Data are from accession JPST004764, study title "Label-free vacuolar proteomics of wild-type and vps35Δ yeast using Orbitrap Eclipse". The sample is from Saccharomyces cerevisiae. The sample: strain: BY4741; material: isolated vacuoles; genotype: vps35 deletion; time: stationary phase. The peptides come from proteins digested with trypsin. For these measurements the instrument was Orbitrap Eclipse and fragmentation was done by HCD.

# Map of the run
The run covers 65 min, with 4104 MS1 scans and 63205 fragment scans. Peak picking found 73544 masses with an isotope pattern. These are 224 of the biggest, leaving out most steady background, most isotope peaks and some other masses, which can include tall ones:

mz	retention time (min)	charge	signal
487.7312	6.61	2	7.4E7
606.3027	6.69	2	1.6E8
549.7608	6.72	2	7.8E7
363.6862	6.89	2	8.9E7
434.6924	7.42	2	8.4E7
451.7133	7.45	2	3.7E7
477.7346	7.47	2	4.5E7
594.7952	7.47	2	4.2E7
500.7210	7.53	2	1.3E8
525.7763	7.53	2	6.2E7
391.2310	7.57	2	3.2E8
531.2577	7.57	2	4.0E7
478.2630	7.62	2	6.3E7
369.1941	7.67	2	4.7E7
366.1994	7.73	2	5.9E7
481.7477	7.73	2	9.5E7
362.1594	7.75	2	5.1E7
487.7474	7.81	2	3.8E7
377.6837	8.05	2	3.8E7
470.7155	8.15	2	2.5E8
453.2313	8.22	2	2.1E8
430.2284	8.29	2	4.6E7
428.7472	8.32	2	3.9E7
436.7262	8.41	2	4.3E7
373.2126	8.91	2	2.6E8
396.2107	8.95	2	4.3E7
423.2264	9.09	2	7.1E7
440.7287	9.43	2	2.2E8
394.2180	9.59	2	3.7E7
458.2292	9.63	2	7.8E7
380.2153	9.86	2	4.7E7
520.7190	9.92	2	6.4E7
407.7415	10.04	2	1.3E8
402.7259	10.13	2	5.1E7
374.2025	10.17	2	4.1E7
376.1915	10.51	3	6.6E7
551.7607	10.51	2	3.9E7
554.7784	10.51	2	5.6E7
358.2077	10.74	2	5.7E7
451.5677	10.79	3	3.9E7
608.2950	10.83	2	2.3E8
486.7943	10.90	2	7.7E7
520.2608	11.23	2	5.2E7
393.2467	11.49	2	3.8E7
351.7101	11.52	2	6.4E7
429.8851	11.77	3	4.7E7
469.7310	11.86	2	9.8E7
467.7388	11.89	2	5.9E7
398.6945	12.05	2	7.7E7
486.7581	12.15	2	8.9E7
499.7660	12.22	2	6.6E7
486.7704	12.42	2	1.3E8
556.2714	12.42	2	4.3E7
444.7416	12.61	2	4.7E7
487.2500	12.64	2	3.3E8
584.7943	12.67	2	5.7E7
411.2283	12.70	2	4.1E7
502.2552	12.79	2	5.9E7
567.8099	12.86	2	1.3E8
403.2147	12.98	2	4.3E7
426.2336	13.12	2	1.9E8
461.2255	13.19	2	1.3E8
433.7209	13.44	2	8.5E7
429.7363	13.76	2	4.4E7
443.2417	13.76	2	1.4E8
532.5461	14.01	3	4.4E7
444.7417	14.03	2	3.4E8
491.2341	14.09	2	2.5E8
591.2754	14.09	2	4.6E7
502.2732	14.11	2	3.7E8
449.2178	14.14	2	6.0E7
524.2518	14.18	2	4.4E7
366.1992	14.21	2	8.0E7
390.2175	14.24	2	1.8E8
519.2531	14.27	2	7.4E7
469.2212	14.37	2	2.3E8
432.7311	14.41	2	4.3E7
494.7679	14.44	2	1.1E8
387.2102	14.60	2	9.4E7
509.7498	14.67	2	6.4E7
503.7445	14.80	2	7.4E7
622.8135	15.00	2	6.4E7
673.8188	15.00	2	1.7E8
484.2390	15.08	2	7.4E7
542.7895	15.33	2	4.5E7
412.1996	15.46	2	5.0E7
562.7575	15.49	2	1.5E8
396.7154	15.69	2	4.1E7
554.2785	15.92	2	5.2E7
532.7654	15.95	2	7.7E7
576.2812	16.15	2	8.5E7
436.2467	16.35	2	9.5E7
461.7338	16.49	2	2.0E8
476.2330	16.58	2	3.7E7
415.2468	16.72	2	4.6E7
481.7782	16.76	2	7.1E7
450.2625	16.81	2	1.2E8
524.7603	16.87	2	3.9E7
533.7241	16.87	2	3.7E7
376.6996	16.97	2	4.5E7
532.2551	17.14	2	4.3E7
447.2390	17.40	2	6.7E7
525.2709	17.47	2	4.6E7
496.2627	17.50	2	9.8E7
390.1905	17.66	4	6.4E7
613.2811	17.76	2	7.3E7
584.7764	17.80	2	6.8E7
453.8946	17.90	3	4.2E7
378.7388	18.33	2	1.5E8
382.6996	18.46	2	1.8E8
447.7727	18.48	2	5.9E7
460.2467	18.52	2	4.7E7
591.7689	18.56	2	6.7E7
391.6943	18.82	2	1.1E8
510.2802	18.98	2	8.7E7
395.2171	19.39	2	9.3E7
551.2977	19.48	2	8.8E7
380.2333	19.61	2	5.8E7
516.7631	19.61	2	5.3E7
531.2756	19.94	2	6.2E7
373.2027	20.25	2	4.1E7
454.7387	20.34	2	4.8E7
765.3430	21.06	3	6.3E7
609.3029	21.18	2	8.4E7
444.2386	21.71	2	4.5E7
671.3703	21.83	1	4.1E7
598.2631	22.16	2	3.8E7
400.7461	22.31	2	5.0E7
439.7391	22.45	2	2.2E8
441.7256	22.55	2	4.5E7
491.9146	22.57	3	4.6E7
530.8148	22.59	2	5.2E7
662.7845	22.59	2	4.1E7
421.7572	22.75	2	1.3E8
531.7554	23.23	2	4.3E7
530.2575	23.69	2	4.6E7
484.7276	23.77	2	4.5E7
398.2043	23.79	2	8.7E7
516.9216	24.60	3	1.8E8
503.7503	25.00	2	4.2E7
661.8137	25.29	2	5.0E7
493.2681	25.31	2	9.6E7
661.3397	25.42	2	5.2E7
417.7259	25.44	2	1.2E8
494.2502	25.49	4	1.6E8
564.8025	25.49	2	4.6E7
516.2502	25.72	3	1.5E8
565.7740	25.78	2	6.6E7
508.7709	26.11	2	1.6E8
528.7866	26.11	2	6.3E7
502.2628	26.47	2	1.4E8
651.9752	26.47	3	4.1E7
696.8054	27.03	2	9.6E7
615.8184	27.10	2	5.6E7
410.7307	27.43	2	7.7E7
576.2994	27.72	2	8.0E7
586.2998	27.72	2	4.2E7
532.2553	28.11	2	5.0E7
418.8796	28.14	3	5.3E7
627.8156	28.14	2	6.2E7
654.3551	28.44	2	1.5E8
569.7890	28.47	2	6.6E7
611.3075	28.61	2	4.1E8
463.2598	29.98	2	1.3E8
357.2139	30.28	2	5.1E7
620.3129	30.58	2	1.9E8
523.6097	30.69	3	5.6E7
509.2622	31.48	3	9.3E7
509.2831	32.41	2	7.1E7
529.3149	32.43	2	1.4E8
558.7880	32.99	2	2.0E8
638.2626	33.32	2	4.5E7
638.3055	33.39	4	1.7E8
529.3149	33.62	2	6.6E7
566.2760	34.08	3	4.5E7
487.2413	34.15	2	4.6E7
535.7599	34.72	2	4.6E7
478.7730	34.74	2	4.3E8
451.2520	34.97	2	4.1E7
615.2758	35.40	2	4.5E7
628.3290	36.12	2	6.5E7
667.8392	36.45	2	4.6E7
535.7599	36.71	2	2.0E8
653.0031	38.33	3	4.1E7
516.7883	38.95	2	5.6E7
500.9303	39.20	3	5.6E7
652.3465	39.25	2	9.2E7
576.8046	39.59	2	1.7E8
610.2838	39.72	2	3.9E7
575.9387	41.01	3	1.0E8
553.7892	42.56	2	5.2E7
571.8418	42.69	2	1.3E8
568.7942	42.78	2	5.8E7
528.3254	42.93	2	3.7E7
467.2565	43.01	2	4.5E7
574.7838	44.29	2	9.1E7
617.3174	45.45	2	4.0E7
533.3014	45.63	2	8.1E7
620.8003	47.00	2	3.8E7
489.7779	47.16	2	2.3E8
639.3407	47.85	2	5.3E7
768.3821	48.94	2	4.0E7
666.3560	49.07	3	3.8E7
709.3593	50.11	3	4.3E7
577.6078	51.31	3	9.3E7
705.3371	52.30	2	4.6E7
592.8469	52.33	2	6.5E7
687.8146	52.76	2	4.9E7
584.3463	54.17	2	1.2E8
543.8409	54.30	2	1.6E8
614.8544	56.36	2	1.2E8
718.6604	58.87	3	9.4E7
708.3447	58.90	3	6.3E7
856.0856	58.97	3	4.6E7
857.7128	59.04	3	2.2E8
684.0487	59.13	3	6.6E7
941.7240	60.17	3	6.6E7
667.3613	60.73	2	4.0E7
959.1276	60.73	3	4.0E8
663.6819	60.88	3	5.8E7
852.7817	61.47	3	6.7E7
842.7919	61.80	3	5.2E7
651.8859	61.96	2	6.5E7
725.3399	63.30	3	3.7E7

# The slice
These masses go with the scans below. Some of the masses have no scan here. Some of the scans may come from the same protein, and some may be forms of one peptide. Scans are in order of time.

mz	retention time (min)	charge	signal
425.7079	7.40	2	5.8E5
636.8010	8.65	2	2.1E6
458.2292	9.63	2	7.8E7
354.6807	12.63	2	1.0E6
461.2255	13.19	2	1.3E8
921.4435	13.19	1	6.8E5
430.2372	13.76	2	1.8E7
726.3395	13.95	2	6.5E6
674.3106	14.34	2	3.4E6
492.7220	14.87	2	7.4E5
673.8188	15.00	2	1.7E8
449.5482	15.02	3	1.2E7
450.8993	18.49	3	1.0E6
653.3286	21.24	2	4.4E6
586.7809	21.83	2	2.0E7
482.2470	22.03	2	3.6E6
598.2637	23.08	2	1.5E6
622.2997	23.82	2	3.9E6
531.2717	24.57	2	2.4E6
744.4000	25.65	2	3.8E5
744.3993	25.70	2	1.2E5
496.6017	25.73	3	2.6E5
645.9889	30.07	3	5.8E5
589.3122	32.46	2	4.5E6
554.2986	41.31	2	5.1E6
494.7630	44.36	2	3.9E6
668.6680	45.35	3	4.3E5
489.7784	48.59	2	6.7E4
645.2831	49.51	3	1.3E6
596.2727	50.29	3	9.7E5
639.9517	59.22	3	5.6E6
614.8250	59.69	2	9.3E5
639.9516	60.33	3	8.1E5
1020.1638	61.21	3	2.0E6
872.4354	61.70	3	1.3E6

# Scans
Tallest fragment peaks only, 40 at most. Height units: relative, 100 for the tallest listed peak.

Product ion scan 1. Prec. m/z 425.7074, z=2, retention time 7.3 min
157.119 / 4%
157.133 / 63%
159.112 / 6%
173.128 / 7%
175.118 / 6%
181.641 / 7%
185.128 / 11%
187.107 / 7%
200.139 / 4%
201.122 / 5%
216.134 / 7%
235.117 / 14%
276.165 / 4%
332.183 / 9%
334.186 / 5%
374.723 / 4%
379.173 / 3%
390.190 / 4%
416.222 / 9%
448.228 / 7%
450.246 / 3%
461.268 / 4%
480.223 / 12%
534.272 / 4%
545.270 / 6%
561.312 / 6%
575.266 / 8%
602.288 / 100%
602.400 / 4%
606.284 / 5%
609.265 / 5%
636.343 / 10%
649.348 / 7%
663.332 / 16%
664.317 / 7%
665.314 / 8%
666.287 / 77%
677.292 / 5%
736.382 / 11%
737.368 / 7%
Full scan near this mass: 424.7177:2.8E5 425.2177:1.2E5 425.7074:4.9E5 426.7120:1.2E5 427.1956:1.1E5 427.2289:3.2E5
Marked peaks:
- a2, 157.133
- y1, 175.118
- b2, 185.128
- y2, 276.165
- y7^2, 390.190
- y4-CH4SO, 416.222
- y4, 480.223
- y5-CH4SO, 545.270
- y6-CH4SO, 602.288
- y5, 609.265
- y6, 666.287
Interpretation: AIGEGM(ox)TR [confident, 99%]

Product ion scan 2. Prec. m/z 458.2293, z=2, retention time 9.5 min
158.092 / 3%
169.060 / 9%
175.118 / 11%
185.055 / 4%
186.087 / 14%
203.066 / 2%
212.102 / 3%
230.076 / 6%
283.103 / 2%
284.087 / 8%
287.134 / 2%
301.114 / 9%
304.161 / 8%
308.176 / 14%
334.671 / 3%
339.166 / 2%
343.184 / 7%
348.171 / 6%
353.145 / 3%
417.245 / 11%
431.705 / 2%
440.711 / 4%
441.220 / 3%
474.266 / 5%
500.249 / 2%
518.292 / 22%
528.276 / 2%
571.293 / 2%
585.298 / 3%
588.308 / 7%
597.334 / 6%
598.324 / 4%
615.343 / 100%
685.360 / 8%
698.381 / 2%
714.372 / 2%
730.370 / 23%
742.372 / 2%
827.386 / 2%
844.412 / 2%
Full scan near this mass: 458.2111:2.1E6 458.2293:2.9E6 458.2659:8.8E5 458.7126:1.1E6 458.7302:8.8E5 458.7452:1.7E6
Marked peaks:
- a2, 158.092
- b2-NH3, 169.060
- y1, 175.118
- b2, 186.087
- internal ND, 230.076
- b3-H2O, 283.103
- b3-NH3, 284.087
- y2-NH3, 287.134
- b3, 301.114
- y2, 304.161
- y5^2, 308.176
- y3, 417.245
- y4, 518.292
- y5-H2O, 597.334
- y5-NH3, 598.324
- y5, 615.343
- y6, 730.370
- y7-NH3, 827.386
- y7, 844.412
Interpretation: ANDPTIER [confident, 99%]

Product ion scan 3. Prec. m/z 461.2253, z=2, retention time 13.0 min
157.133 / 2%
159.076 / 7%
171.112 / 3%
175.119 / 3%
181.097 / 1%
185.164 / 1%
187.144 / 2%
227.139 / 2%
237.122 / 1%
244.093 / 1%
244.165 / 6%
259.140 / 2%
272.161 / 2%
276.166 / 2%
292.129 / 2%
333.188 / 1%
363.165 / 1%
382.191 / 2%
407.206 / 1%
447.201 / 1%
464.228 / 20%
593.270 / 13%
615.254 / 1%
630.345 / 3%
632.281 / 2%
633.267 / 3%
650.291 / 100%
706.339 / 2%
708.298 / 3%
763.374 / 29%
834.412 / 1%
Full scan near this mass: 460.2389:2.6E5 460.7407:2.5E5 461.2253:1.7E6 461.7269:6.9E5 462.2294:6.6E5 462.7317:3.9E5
Marked peaks:
- b2, 159.076
- internal IG, 171.112
- y1, 175.119
- internal GEG, 244.093
- a3, 244.165
- y2-NH3, 259.140
- b3, 272.161
- y2, 276.166
- y7^2, 382.191
- y3, 407.206
- y4-NH3, 447.201
- y4, 464.228
- y5, 593.270
- y6-H2O, 632.281
- y6-NH3, 633.267
- y6, 650.291
- y7, 763.374
- y8, 834.412
Interpretation: SAIGEGMTR [confident, 99%]

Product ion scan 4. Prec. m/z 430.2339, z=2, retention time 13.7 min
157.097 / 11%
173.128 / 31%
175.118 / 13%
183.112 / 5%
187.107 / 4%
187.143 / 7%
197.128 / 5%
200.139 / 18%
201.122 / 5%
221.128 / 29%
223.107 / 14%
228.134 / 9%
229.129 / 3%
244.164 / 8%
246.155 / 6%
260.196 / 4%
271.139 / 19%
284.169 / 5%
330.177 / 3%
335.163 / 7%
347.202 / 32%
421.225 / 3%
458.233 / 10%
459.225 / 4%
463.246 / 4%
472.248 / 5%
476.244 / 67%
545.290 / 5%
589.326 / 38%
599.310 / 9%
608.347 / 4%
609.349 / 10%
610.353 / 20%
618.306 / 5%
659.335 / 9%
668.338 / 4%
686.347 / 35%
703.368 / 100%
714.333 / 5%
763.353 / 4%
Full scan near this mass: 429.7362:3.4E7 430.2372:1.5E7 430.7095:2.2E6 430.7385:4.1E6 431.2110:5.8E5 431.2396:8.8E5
Marked peaks:
- b2, 157.097
- y1, 175.118
- internal NL-CO, 200.139
- internal NL, 228.134
- y2-NH3, 229.129
- y2, 246.155
- b3, 271.139
- y3-NH3, 330.177
- y3, 347.202
- precursor-H2O^2, 421.225
- y4-H2O, 458.233
- y4, 476.244
- y5, 589.326
- y6-NH3, 686.347
- y6, 703.368
Interpretation: GVNLETAR [confident, 99%]

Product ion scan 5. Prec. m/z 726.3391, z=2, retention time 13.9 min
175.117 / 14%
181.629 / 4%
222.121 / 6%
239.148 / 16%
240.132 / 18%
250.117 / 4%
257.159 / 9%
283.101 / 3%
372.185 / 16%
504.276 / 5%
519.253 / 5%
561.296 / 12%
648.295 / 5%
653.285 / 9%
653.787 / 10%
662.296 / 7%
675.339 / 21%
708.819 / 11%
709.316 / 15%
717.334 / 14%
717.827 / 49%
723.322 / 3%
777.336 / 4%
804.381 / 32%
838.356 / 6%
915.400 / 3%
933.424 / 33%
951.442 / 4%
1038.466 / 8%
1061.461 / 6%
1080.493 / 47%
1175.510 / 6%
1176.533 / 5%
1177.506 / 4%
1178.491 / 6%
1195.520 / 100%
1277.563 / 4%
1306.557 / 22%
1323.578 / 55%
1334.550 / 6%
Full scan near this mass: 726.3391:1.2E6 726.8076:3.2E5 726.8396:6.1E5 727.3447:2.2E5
Marked peaks:
- y1, 175.117
- b2-H2O, 239.148
- b2-NH3, 240.132
- b2, 257.159
- b3, 372.185
- y4, 504.276
- b4, 519.253
- y5, 561.296
- b5, 648.295
- y11-H2O^2, 653.285
- y11-NH3^2, 653.787
- y11^2, 662.296
- y6, 675.339
- precursor-H2O^2, 717.334
- precursor-NH3^2, 717.827
- b6, 777.336
- y7, 804.381
- y8-H2O, 915.400
- y8, 933.424
- y9, 1080.493
- y10-H2O, 1177.506
- y10-NH3, 1178.491
- y10, 1195.520
- b11, 1277.563
- y11-NH3, 1306.557
- y11, 1323.578
Interpretation: KQDFEENGSLER [confident, 99%]

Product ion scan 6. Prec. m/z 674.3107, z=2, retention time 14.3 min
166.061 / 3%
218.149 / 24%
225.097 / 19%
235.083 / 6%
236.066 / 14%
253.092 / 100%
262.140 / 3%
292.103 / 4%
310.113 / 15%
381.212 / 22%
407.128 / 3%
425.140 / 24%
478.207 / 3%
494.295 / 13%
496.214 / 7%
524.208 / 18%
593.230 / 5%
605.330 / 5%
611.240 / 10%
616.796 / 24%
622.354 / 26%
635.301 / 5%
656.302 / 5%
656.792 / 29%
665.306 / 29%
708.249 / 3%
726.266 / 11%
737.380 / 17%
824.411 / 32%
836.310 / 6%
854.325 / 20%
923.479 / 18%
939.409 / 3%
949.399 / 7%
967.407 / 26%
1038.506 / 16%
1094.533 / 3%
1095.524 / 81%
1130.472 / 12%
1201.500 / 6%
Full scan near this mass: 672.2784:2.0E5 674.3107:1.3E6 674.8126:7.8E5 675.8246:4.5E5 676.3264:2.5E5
Marked peaks:
- y2, 218.149
- a2, 225.097
- b2-H2O, 235.083
- b2, 253.092
- b3-H2O, 292.103
- b3, 310.113
- y3, 381.212
- b4-H2O, 407.128
- b4, 425.140
- y4, 494.295
- a5, 496.214
- b5, 524.208
- b6-H2O, 593.230
- y5-NH3, 605.330
- b6, 611.240
- y11^2, 616.796
- y5, 622.354
- precursor-H2O^2, 665.306
- b7-H2O, 708.249
- b7, 726.266
- y6, 737.380
- y7, 824.411
- b8-H2O, 836.310
- b8, 854.325
- y8, 923.479
- a9, 939.409
- b9-H2O, 949.399
- b9, 967.407
- y9, 1038.506
- y10, 1095.524
- b10, 1130.472
- b11, 1201.500
Interpretation: DHGDVSN(deam)QLYAK [confident, 99%]

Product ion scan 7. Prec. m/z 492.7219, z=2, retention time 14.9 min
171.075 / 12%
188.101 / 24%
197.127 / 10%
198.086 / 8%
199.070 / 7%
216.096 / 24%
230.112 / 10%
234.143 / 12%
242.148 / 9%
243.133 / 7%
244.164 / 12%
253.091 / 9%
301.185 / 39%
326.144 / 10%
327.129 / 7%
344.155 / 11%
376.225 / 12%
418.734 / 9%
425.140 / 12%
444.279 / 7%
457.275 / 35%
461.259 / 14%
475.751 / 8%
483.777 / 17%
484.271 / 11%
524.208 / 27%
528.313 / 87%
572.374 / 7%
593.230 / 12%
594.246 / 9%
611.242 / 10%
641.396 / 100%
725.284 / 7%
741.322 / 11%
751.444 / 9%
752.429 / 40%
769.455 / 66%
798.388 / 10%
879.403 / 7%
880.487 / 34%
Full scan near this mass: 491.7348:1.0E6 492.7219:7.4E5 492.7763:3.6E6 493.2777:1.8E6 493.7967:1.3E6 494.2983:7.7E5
Relative to scan 6, the neutral mass is about 363.18 Da lighter. The peaks in common include that scan's b2, b4, b5 and b6.
Marked peaks:
- y2-H2O, 242.148
- y2-NH3, 243.133
- b2, 253.091
- b4, 425.140
- b5, 524.208
- b6-H2O, 593.230
- b6, 611.242
- b7, 725.284
Interpretation: DHGDVSNQL [probable, 85%]

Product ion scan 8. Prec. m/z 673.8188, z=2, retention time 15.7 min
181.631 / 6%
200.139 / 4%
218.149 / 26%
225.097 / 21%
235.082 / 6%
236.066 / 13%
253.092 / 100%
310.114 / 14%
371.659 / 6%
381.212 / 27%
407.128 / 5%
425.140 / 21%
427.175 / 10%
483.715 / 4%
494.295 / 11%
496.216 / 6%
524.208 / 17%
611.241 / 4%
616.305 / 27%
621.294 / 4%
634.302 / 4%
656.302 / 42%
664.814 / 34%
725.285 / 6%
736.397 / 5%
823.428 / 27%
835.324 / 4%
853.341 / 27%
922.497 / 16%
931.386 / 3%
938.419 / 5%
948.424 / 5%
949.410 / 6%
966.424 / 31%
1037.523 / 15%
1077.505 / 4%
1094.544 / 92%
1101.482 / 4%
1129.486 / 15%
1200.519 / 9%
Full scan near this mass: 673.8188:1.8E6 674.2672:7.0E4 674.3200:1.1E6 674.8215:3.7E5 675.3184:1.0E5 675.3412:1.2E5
Relative to scan 6, the neutral mass is about 0.98 Da lighter. The peaks in common include that scan's b2, b3, b4, b5, b6, y2, y3 and y4. Shifted by that mass: that scan's b7 to 725.285, b8 to 853.341, b9 to 966.424, b10 to 1129.486, b11 to 1200.519.
Marked peaks:
- y2-H2O, 200.139
- y2, 218.149
- a2, 225.097
- b2-H2O, 235.082
- b2, 253.092
- b3, 310.114
- y3, 381.212
- b4-H2O, 407.128
- b4, 425.140
- b8^2, 427.175
- b9^2, 483.715
- y4, 494.295
- a5, 496.216
- b5, 524.208
- b6, 611.241
- y11^2, 616.305
- precursor-H2O^2, 664.814
- b7, 725.285
- y6, 736.397
- y7, 823.428
- b8-H2O, 835.324
- b8, 853.341
- y8, 922.497
- b9, 966.424
- y9, 1037.523
- y10, 1094.544
- b10, 1129.486
- b11, 1200.519
Interpretation: DHGDVSNQLYAK [confident, 99%]

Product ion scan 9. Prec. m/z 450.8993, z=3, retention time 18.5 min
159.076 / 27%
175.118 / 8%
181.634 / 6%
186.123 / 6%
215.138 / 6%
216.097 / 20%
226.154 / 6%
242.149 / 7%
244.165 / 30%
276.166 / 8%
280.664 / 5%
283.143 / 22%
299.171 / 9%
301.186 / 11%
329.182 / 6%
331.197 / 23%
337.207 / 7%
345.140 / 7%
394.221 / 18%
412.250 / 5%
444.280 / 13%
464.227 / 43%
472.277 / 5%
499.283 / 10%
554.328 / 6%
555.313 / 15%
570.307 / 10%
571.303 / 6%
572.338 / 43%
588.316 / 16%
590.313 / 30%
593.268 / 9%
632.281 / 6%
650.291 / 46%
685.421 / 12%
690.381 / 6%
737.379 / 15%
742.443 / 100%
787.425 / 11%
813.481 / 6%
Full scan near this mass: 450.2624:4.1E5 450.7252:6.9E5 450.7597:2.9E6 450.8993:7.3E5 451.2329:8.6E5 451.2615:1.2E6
Relative to scan 3, the neutral mass is about 429.24 Da heavier. Recurring here: that scan's y1, y2, y4, y5 and y6. Moved by the same mass: scan 3's b2 to 588.316 (b5 here).
Marked peaks:
- y1, 175.118
- internal AIG, 242.149
- y2, 276.166
- internal SAIG, 329.182
- y4, 464.227
- b5-H2O, 570.307
- b5, 588.316
- y5, 593.268
- y6-H2O, 632.281
- y6, 650.291
Interpretation: LMK(cam)SAIGEGMTR [likely, 65%]; LM(cam)KSAIGEGMTR [unlikely, 5%]
The fragments leave the site open.

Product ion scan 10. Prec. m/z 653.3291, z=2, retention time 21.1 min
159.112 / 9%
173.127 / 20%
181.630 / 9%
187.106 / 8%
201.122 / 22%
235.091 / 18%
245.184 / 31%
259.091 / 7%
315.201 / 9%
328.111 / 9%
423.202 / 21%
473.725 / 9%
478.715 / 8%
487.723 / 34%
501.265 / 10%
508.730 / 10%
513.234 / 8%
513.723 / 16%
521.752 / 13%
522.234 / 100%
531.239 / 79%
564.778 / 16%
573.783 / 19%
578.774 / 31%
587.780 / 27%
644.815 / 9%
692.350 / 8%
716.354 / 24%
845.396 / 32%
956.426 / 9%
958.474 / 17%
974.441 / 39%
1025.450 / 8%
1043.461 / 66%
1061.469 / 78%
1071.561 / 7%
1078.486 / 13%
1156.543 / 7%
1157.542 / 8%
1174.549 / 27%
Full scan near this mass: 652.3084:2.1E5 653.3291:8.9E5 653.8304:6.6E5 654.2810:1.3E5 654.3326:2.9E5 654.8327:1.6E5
Marked peaks:
- a1, 159.112
- internal SL-CO, 173.127
- internal SL, 201.122
- y2, 245.184
- internal EE, 259.091
- b2, 315.201
- b7^2, 423.202
- b8-H2O^2, 478.715
- b8^2, 487.723
- b4, 501.265
- b9-H2O^2, 522.234
- b9^2, 531.239
- b10-H2O^2, 578.774
- b10^2, 587.780
- precursor-NH3^2, 644.815
- b6, 716.354
- b7, 845.396
- b8-H2O, 956.426
- b8, 974.441
- b9-H2O, 1043.461
- b9, 1061.469
- b10-H2O, 1156.543
- b10-H2O isotope, 1157.542
- b10, 1174.549
Interpretation: K(cm)KDASQEESLI [likely, 70%]

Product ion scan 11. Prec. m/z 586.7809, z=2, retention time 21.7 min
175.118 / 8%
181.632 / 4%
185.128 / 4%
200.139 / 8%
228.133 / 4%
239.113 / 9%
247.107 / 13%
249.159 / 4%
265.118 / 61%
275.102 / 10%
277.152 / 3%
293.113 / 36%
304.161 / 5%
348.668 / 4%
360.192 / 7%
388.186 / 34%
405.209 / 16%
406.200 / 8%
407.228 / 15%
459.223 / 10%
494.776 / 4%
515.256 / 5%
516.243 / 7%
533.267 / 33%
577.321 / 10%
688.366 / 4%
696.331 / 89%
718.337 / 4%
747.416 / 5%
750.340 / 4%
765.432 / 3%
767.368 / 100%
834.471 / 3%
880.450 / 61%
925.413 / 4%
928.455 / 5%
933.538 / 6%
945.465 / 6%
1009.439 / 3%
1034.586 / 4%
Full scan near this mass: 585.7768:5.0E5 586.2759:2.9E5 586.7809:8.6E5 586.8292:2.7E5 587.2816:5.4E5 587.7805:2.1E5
Marked peaks:
- y1, 175.118
- internal LA, 185.128
- internal YL-CO, 249.159
- a2, 265.118
- b2-H2O, 275.102
- internal YL, 277.152
- b2, 293.113
- y2, 304.161
- y5^2, 348.668
- b3-H2O, 388.186
- y3, 405.209
- b3, 406.200
- b4-H2O, 459.223
- y4-H2O, 515.256
- y4-NH3, 516.243
- y4, 533.267
- y5, 696.331
- b6-H2O, 750.340
- y6, 767.368
- y7, 880.450
Interpretation: EYLAYQTER [confident, 99%]

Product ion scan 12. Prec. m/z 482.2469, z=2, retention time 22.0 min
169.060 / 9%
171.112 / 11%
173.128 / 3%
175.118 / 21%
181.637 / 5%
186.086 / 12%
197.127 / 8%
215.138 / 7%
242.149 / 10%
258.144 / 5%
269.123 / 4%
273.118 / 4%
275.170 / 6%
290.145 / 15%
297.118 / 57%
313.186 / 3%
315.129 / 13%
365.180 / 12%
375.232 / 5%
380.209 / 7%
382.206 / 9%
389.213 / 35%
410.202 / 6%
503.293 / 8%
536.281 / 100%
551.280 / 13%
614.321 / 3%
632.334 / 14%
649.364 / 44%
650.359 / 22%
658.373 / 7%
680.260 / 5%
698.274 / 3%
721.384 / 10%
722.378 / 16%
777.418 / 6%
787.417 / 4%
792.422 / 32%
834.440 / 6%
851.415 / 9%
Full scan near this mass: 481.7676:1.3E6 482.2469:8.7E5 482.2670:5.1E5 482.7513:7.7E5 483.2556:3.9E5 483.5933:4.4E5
Marked peaks:
- b2-H2O, 169.060
- y1, 175.118
- internal GQ, 186.086
- internal QI, 242.149
- y2-NH3, 273.118
- y2, 290.145
- b3-H2O, 297.118
- b3, 315.129
- y6-H2O^2, 380.209
- y3, 389.213
- b4-H2O, 410.202
- y4, 536.281
- y5-NH3, 632.334
- y5, 649.364
- y6, 777.418
- y7, 834.440
Interpretation: EGQIFVDR [confident, 99%]

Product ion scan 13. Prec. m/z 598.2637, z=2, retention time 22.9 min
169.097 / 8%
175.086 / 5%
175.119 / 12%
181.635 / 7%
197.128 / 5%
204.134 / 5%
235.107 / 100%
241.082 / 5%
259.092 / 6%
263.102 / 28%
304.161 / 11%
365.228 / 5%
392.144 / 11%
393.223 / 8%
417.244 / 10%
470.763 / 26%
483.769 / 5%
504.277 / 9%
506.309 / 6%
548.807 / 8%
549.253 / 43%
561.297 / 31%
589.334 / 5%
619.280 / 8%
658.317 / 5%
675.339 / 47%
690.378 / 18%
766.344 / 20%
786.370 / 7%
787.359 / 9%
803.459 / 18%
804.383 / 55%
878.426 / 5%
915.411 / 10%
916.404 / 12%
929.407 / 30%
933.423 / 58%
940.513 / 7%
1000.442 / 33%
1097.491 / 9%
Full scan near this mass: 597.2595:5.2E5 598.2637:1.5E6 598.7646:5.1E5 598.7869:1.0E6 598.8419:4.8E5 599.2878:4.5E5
Compared with scan 5, this peptide measures about 256.15 Da lighter. Recurring here: that scan's y1, y4, y5, y6, y7 and y8. Moved by the same mass: scan 5's b4 to 263.102 (b2 here), b5 to 392.144 (b3 here).
Marked peaks:
- y1, 175.119
- a2, 235.107
- internal EE-H2O, 241.082
- internal EE, 259.092
- b2, 263.102
- y2, 304.161
- b3, 392.144
- y3, 417.244
- y4, 504.277
- y5, 561.297
- y6-NH3, 658.317
- y6, 675.339
- y7-H2O, 786.370
- y7-NH3, 787.359
- y7, 804.383
- y8-H2O, 915.411
- y8-NH3, 916.404
- y8, 933.423
Interpretation: DFEENGSLER [confident, 99%]

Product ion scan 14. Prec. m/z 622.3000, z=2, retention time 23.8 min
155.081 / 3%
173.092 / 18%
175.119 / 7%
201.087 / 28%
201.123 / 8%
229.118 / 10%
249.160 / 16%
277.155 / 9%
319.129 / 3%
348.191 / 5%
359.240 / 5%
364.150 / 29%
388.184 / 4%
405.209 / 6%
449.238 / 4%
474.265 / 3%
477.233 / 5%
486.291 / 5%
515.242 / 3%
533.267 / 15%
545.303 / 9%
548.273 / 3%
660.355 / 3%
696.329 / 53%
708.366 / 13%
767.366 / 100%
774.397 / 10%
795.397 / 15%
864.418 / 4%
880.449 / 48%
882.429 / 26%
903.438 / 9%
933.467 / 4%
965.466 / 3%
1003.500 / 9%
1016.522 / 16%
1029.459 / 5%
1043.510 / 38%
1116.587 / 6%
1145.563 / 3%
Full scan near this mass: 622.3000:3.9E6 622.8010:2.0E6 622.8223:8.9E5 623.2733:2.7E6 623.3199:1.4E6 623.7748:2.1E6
Against scan 11, the neutral mass is about 71.04 Da heavier. The peaks in common include scan 11's y1, y3, y4, y5, y6 and y7. Moved by the same mass: scan 11's b2 to 364.150 (b3 here), b3 to 477.233 (b4 here).
Marked peaks:
- a2, 173.092
- y1, 175.119
- b2, 201.087
- internal YL-CO, 249.160
- internal YL, 277.155
- internal YLA, 348.191
- b3, 364.150
- y3-NH3, 388.184
- y3, 405.209
- a4, 449.238
- b4, 477.233
- y4, 533.267
- b5, 548.273
- y5, 696.329
- y6, 767.366
- y7, 880.449
- y8, 1043.510
Interpretation: AEYLAYQTER [confident, 99%]

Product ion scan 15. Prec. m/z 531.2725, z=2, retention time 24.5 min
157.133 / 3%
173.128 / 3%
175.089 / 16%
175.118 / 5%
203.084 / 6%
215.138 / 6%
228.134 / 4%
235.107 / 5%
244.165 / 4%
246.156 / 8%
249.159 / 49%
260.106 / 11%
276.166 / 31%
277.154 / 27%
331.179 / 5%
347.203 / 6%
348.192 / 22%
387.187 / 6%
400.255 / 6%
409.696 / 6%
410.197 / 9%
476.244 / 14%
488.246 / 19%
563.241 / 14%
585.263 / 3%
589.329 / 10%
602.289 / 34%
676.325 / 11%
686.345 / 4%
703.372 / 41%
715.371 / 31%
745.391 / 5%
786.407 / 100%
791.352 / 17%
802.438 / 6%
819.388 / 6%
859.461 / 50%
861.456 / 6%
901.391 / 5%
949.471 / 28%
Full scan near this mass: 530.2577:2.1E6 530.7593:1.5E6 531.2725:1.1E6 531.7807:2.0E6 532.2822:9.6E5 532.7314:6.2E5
Compared with scan 4, the neutral mass is about 202.08 Da heavier. The peaks in common include scan 4's y1, y2, y3, y4, y5 and y6.
Marked peaks:
- a2, 175.089
- y1, 175.118
- b2, 203.084
- y2, 246.156
- b3, 260.106
- y3, 347.203
- y4, 476.244
- y5, 589.329
- y6-NH3, 686.345
- y6, 703.372
- y7, 802.438
- y8, 859.461
Interpretation: AMGVNLETAR [confident, 99%]

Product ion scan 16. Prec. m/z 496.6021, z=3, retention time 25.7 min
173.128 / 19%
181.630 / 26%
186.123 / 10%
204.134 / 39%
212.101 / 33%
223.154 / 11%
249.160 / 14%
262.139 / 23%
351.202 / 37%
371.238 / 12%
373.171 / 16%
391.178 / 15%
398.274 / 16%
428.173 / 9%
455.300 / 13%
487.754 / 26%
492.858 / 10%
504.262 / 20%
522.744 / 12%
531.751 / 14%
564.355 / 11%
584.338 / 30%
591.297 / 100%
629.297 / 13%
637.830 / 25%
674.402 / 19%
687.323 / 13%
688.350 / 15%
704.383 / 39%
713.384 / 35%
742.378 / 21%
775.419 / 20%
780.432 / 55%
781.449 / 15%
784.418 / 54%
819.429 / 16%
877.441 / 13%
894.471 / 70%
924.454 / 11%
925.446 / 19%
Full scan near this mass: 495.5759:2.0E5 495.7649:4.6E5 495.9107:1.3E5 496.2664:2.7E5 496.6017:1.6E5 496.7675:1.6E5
Marked peaks:
- y2, 262.139
- y3-H2O, 373.171
- y3, 391.178
- b4, 398.274
- b5, 455.300
- y4, 504.262
- b6, 584.338
- y5, 591.297
- y6, 704.383
- b7, 713.384
- y7, 775.419
- b8, 784.418
Interpretation: KAVVGEEALSIEDK [confident, 99%]

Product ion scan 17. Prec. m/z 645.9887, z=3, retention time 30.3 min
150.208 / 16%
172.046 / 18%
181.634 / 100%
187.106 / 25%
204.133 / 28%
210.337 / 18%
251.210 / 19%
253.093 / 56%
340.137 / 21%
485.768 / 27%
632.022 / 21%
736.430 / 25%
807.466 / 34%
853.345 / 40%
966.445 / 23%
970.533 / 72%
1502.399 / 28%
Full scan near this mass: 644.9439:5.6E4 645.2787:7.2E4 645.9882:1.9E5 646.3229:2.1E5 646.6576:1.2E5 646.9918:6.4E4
Marked peaks:
- y2-NH3, 187.106
- y2, 204.133
- b2, 253.093
- y8^2, 485.768
- y6, 736.430
- y7, 807.466
- b8, 853.345
- b9, 966.445
- y8, 970.533
Interpretation: DHGDVSNQLYAK(cam)YAIGK [unlikely, 25%]; DHGDVSNQLYAKYAIGK(cam) [unlikely, 10%]
The fragments leave the site open.

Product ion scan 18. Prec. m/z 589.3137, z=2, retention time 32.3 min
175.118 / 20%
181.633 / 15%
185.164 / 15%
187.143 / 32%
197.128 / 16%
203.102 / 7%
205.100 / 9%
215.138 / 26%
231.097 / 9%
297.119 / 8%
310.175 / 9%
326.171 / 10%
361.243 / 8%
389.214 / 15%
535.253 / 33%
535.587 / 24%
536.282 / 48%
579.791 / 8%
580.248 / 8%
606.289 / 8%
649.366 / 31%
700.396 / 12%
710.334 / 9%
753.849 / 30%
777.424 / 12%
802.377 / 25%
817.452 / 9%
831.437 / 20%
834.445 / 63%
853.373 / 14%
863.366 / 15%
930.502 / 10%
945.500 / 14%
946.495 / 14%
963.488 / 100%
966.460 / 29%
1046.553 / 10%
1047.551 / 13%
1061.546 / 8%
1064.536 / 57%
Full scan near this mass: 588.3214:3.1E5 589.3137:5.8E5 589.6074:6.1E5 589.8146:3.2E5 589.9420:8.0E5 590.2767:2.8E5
Compared with scan 12, the neutral mass is about 214.13 Da heavier. The peaks in common include that scan's y1, y3, y4, y5, y6 and y7.
Marked peaks:
- y1, 175.118
- a2, 187.143
- b2-H2O, 197.128
- internal TE-CO, 203.102
- b2, 215.138
- internal TE, 231.097
- b3-H2O, 326.171
- y3, 389.214
- y4, 536.282
- y5, 649.366
- y6, 777.424
- y7, 834.445
- y8, 963.488
- y9, 1064.536
Interpretation: ITEGQIFVDR [confident, 99%]

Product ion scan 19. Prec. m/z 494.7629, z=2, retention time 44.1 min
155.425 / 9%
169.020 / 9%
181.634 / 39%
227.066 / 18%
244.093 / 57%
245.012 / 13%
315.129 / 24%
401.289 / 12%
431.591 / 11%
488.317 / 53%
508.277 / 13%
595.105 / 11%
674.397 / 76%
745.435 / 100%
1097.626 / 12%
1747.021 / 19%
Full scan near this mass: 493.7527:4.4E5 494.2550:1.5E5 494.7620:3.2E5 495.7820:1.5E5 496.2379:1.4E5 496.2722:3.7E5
Marked peaks:
- b2-NH3, 227.066
- b2, 244.093
- b3, 315.129
- y3, 401.289
- y4, 488.317
- y5, 674.397
- y6, 745.435
Interpretation: DQAWSLLR [confident, 99%]

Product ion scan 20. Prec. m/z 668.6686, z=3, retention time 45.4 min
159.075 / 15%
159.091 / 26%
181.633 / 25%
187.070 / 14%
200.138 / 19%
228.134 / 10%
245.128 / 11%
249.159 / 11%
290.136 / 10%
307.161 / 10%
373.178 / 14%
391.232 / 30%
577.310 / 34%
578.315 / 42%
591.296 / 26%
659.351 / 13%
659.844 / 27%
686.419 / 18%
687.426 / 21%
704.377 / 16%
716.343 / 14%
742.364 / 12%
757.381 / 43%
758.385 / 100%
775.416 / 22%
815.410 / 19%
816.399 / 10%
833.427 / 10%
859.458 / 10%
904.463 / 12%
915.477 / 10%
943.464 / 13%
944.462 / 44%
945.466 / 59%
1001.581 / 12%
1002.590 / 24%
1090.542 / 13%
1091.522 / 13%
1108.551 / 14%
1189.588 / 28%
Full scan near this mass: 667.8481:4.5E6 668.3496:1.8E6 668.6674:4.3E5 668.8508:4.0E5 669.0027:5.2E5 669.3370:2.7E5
Marked peaks:
- a2, 159.075
- b2, 187.070
- y3-H2O, 373.178
- y5, 591.296
- y6, 704.377
- b7, 716.343
- b15-NH3^2, 742.364
- y7-NH3, 758.385
- y7, 775.416
- b8, 815.410
- y8, 904.463
- y10, 1090.542
- y11, 1189.588
Interpretation: DAAAMK(cam)AVVGEEALSIEDK [unlikely, 35%]

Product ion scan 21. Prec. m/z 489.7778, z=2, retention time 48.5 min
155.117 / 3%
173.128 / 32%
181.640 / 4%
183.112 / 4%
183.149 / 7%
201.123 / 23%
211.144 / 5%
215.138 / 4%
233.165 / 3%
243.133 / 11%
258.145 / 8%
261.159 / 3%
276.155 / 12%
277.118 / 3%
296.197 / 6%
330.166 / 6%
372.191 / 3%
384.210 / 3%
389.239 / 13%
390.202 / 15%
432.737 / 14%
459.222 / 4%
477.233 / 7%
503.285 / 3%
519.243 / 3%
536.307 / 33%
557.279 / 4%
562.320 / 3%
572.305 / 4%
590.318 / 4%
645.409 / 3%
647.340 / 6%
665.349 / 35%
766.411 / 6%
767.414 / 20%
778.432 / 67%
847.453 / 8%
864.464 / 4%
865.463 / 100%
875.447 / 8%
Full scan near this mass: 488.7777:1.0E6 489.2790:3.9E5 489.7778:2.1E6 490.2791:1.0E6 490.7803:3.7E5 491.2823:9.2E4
Marked peaks:
- a2, 173.128
- b2-H2O, 183.112
- b2, 201.123
- internal LE-CO, 215.138
- internal FL-CO, 233.165
- internal LE, 243.133
- y2-H2O, 258.145
- internal FL, 261.159
- y2, 276.155
- internal EF, 277.118
- b3-H2O, 296.197
- internal SLE, 330.166
- internal LEF-H2O, 372.191
- y3, 389.239
- internal LEF, 390.202
- internal SLEF, 477.233
- internal LEFL, 503.285
- internal EFLE, 519.243
- y4, 536.307
- a5, 562.320
- b5-H2O, 572.305
- b5, 590.318
- y5-H2O, 647.340
- y5, 665.349
- y6, 778.432
- y7-H2O, 847.453
- y7, 865.463
Interpretation: LSLEFLEK [confident, 99%]

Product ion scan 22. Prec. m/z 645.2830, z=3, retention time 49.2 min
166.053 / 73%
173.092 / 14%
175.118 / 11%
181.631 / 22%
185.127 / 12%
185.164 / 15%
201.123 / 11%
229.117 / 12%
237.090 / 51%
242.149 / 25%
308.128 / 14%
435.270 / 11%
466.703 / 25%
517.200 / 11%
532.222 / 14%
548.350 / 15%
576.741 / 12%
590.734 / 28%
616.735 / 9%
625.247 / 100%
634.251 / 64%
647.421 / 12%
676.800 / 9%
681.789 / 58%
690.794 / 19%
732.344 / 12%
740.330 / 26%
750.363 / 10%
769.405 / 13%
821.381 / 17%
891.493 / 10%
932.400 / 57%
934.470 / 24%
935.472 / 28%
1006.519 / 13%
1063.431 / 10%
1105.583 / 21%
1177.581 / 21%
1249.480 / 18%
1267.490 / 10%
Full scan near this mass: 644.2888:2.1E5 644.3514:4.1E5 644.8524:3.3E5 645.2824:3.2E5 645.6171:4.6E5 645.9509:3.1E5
Marked peaks:
- y1, 166.053
- y2-CH4SO, 173.092
- internal SI, 201.123
- y2, 237.090
- y3, 308.128
- b9^2, 517.200
- b10^2, 590.734
- b11-H2O^2, 625.247
- b11^2, 634.251
- b12-H2O^2, 681.789
- b12^2, 690.794
- b13^2, 740.330
- b11-H2O, 1249.480
- b11, 1267.490
Interpretation: DVHDGHEENFSIVFAAM(ox) [confident, 99%]

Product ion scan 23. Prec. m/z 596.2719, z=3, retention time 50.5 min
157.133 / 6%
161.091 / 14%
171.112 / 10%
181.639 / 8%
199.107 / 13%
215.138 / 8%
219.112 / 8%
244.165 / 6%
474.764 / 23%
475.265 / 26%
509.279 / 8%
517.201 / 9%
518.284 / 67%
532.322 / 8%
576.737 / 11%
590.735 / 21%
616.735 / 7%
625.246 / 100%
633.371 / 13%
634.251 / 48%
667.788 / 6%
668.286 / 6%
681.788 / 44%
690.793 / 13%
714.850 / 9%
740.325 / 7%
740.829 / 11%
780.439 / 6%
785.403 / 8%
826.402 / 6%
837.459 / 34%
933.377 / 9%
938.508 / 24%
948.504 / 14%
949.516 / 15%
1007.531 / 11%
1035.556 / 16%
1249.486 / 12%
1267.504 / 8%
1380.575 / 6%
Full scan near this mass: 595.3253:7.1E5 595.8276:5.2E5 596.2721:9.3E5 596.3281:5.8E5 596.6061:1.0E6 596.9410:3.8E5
Against scan 22, the neutral mass is about 147.03 Da lighter. Recurring here: that scan's b9^2, b10^2, b11, b11^2, b12^2 and b13^2. Shifted by that mass: that scan's y3 to 161.091 (y2 here).
Marked peaks:
- y2, 161.091
- internal FA, 219.112
- b9^2, 517.201
- b10^2, 590.735
- b11-H2O^2, 625.246
- b11^2, 634.251
- b12-H2O^2, 681.788
- b12^2, 690.793
- b13^2, 740.325
- b13^2 isotope, 740.829
- b11-H2O, 1249.486
- b11, 1267.504
- b12, 1380.575
Interpretation: DVHDGHEENFSIVFAA [probable, 90%]

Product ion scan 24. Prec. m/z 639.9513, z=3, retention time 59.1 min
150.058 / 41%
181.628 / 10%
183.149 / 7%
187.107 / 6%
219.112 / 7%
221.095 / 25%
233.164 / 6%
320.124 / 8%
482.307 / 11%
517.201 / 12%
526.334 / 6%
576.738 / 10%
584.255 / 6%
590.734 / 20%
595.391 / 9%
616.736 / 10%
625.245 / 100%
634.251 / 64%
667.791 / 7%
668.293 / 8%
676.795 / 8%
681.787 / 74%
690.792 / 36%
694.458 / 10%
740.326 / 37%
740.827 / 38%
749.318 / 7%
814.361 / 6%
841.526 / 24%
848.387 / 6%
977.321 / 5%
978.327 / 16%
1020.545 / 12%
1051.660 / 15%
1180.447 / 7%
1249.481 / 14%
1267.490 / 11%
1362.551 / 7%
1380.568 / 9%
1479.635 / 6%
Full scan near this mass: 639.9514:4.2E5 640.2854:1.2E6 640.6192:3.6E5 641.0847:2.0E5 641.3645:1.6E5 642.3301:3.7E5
Compared with scan 22, the neutral mass is about 16.00 Da lighter. Shared peaks include scan 22's b9^2, b10^2, b11, b11^2, b12^2 and b13^2. Moved by the same mass: scan 22's y1 to 150.058, y2 to 221.095.
Marked peaks:
- y1, 150.058
- a2, 187.107
- internal FA, 219.112
- y2, 221.095
- b9^2, 517.201
- b10^2, 590.734
- b11-H2O^2, 625.245
- b11^2, 634.251
- b12-H2O^2, 681.787
- b12^2, 690.792
- b13^2, 740.326
- b13^2 isotope, 740.827
- b11-H2O, 1249.481
- b11, 1267.490
- b12, 1380.568
- b13, 1479.635
Interpretation: DVHDGHEENFSIVFAAM [probable, 90%]

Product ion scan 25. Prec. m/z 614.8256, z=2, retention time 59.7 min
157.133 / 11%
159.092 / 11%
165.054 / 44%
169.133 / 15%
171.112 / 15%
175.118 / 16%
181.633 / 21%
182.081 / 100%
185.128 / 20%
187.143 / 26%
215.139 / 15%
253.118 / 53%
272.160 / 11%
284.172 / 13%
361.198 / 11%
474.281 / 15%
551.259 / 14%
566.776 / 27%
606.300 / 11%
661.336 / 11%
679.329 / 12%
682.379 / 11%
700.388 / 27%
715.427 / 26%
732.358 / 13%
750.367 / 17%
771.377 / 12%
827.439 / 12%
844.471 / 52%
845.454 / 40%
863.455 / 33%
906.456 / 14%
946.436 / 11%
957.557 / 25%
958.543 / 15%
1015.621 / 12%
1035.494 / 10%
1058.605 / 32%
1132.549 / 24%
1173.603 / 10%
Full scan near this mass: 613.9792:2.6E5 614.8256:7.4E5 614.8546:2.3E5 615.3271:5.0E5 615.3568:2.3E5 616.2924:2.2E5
Marked peaks:
- a2, 157.133
- y1, 182.081
- b2, 185.128
- y2, 253.118
- b7-H2O, 682.379
- b7, 700.388
- b8, 863.455
Interpretation: LALTTAEYLAY [confident, 99%]

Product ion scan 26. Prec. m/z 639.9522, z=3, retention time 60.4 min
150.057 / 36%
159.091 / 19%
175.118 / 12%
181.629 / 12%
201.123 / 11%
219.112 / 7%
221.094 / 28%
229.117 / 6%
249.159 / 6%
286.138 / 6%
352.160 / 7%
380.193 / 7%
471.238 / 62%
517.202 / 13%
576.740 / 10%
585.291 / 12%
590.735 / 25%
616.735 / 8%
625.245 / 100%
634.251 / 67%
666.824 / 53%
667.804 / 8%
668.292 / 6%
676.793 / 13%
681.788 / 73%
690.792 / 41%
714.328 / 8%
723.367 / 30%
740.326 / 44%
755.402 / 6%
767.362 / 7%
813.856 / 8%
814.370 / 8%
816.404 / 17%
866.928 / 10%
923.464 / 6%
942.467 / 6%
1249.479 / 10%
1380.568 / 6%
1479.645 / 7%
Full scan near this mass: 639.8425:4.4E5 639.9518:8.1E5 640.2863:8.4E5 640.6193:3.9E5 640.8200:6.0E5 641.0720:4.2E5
The same precursor as scan 24. Recurring here: that scan's b10^2, b11^2, b12, b12^2, b13, b13^2, y1 and y2.
Marked peaks:
- y1, 150.057
- internal SI, 201.123
- internal FA, 219.112
- y2, 221.094
- b3, 352.160
- b9^2, 517.202
- b10^2, 590.735
- b11-H2O^2, 625.245
- b11^2, 634.251
- b12-H2O^2, 681.788
- b12^2, 690.792
- b13^2, 740.326
- b14^2, 813.856
- b11-H2O, 1249.479
- b12, 1380.568
- b13, 1479.645
Interpretation: DVHDGHEENFSIVFAAM [confident, 99%]

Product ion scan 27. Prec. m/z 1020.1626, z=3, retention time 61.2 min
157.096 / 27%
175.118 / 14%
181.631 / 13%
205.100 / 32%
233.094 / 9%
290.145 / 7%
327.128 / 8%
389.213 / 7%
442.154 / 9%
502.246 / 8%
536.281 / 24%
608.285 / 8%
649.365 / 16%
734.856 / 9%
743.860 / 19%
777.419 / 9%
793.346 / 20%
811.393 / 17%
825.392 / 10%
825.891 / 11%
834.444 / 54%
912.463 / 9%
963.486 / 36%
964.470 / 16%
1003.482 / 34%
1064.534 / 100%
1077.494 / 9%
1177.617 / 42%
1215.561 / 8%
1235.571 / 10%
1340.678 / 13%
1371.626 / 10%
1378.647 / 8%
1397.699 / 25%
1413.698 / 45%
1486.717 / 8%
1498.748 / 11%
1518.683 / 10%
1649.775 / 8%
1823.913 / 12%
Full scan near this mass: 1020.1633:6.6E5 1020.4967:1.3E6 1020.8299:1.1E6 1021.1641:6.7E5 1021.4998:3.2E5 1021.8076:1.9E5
Against scan 18, this peptide measures about 1880.85 Da heavier. Recurring here: scan 18's y1, y3, y4, y5, y6, y7, y8 and y9.
Marked peaks:
- y1, 175.118
- a2, 205.100
- b2, 233.094
- y2, 290.145
- internal PND, 327.128
- y3, 389.213
- internal PNDD, 442.154
- y4, 536.281
- y5, 649.365
- y6, 777.419
- y7, 834.444
- y16^2, 912.463
- y8, 963.486
- y9, 1064.534
- y10, 1177.617
- b11, 1235.571
- y11, 1340.678
- y12, 1397.699
- y25^2, 1413.698
- y13, 1498.748
- y16, 1823.913
Interpretation: TMPNDDITHPIPDLTGYITEGQIFVDR [confident, 99%]

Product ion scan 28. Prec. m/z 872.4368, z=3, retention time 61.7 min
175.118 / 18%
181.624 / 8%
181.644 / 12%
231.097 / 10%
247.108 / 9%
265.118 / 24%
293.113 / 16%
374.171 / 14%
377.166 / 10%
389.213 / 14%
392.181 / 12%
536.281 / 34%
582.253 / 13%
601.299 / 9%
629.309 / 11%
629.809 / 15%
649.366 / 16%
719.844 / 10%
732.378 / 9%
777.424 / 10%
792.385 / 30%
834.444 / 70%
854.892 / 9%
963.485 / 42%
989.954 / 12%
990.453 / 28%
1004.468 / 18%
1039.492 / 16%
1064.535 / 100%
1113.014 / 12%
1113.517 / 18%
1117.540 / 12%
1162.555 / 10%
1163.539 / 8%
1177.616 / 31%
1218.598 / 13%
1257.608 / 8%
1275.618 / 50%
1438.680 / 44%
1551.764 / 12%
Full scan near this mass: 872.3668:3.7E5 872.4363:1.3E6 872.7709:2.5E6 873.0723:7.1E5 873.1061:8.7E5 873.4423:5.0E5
Relative to scan 27, the neutral mass is about 443.18 Da lighter. Shared peaks include that scan's y3, y4, y5, y6, y7, y8, y9 and y10. Moved by the same mass: scan 27's b11 to 792.385 (b7 here).
Marked peaks:
- y1, 175.118
- internal TE, 231.097
- y3, 389.213
- y4, 536.281
- b5, 582.253
- b12-H2O^2, 629.309
- b12-H2O^2 isotope, 629.809
- y5, 649.366
- b13^2, 719.844
- y6, 777.424
- b7, 792.385
- y7, 834.444
- y8, 963.485
- b9, 1004.468
- y9, 1064.535
- b10, 1117.540
- y10, 1177.616
- b11, 1218.598
- b12-H2O, 1257.608
- b12, 1275.618
- b13, 1438.680
- b14, 1551.764
Interpretation: DDITHPIPDLTGYITEGQIFVDR [confident, 99%]

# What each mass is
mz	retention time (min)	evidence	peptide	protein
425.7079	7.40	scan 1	AIGEGM(ox)TR	VMA2
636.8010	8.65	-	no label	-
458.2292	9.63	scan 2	ANDPTIER	VMA2
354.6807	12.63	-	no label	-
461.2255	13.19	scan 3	SAIGEGMTR	VMA2
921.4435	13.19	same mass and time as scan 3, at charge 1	SAIGEGMTR	VMA2
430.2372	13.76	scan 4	GVNLETAR	VMA2
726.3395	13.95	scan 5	KQDFEENGSLER	VMA2
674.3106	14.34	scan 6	DHGDVSN(deam)QLYAK	VMA2
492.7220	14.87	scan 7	DHGDVSNQL	VMA2
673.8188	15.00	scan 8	DHGDVSNQLYAK	VMA2
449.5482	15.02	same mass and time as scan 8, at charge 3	DHGDVSNQLYAK	VMA2
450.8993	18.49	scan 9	LMK(cam)SAIGEGMTR (uncertain)	VMA2, if the peptide is right
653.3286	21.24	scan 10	K(cm)KDASQEESLI (uncertain)	VMA2, if the peptide is right
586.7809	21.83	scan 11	EYLAYQTER	VMA2
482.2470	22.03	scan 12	EGQIFVDR	VMA2
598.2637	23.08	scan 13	DFEENGSLER	VMA2
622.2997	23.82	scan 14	AEYLAYQTER	VMA2
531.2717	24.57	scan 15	AMGVNLETAR	VMA2
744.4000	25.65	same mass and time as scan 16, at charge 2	KAVVGEEALSIEDK	VMA2
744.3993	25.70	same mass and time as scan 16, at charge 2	KAVVGEEALSIEDK	VMA2
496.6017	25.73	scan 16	KAVVGEEALSIEDK	VMA2
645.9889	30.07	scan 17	DHGDVSNQLYAK(cam)YAIGK (only a guess)	VMA2, if the peptide is right
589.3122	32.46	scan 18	ITEGQIFVDR	VMA2
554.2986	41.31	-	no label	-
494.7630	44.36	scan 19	DQAWSLLR	VMA2
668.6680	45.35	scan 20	DAAAMK(cam)AVVGEEALSIEDK (only a guess)	VMA2, if the peptide is right
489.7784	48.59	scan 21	LSLEFLEK	VMA2
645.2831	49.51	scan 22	DVHDGHEENFSIVFAAM(ox)	VMA2
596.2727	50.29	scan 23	DVHDGHEENFSIVFAA	VMA2
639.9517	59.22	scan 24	DVHDGHEENFSIVFAAM	VMA2
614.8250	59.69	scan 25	LALTTAEYLAY	VMA2
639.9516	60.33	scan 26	DVHDGHEENFSIVFAAM	VMA2
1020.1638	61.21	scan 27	TMPNDDITHPIPDLTGYITEGQIFVDR	VMA2
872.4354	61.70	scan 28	DDITHPIPDLTGYITEGQIFVDR	VMA2

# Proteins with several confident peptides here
- Scans 1, 2, 3, 4, 5, 6, 7, 8, 11, 12, 13, 14, 15, 16, 18, 19, 21, 22, 23, 24, 25, 26, 27 and 28: 21 peptides of V-type proton ATPase subunit B (VMA2, P16140). These scans cover residues 199-223, 226-237, 245-252, 258-272, 336-362, 385-393, 395-406, 417-438 and 459-466 of its 517 residues. Scans 9, 10, 17 and 20 may belong here too.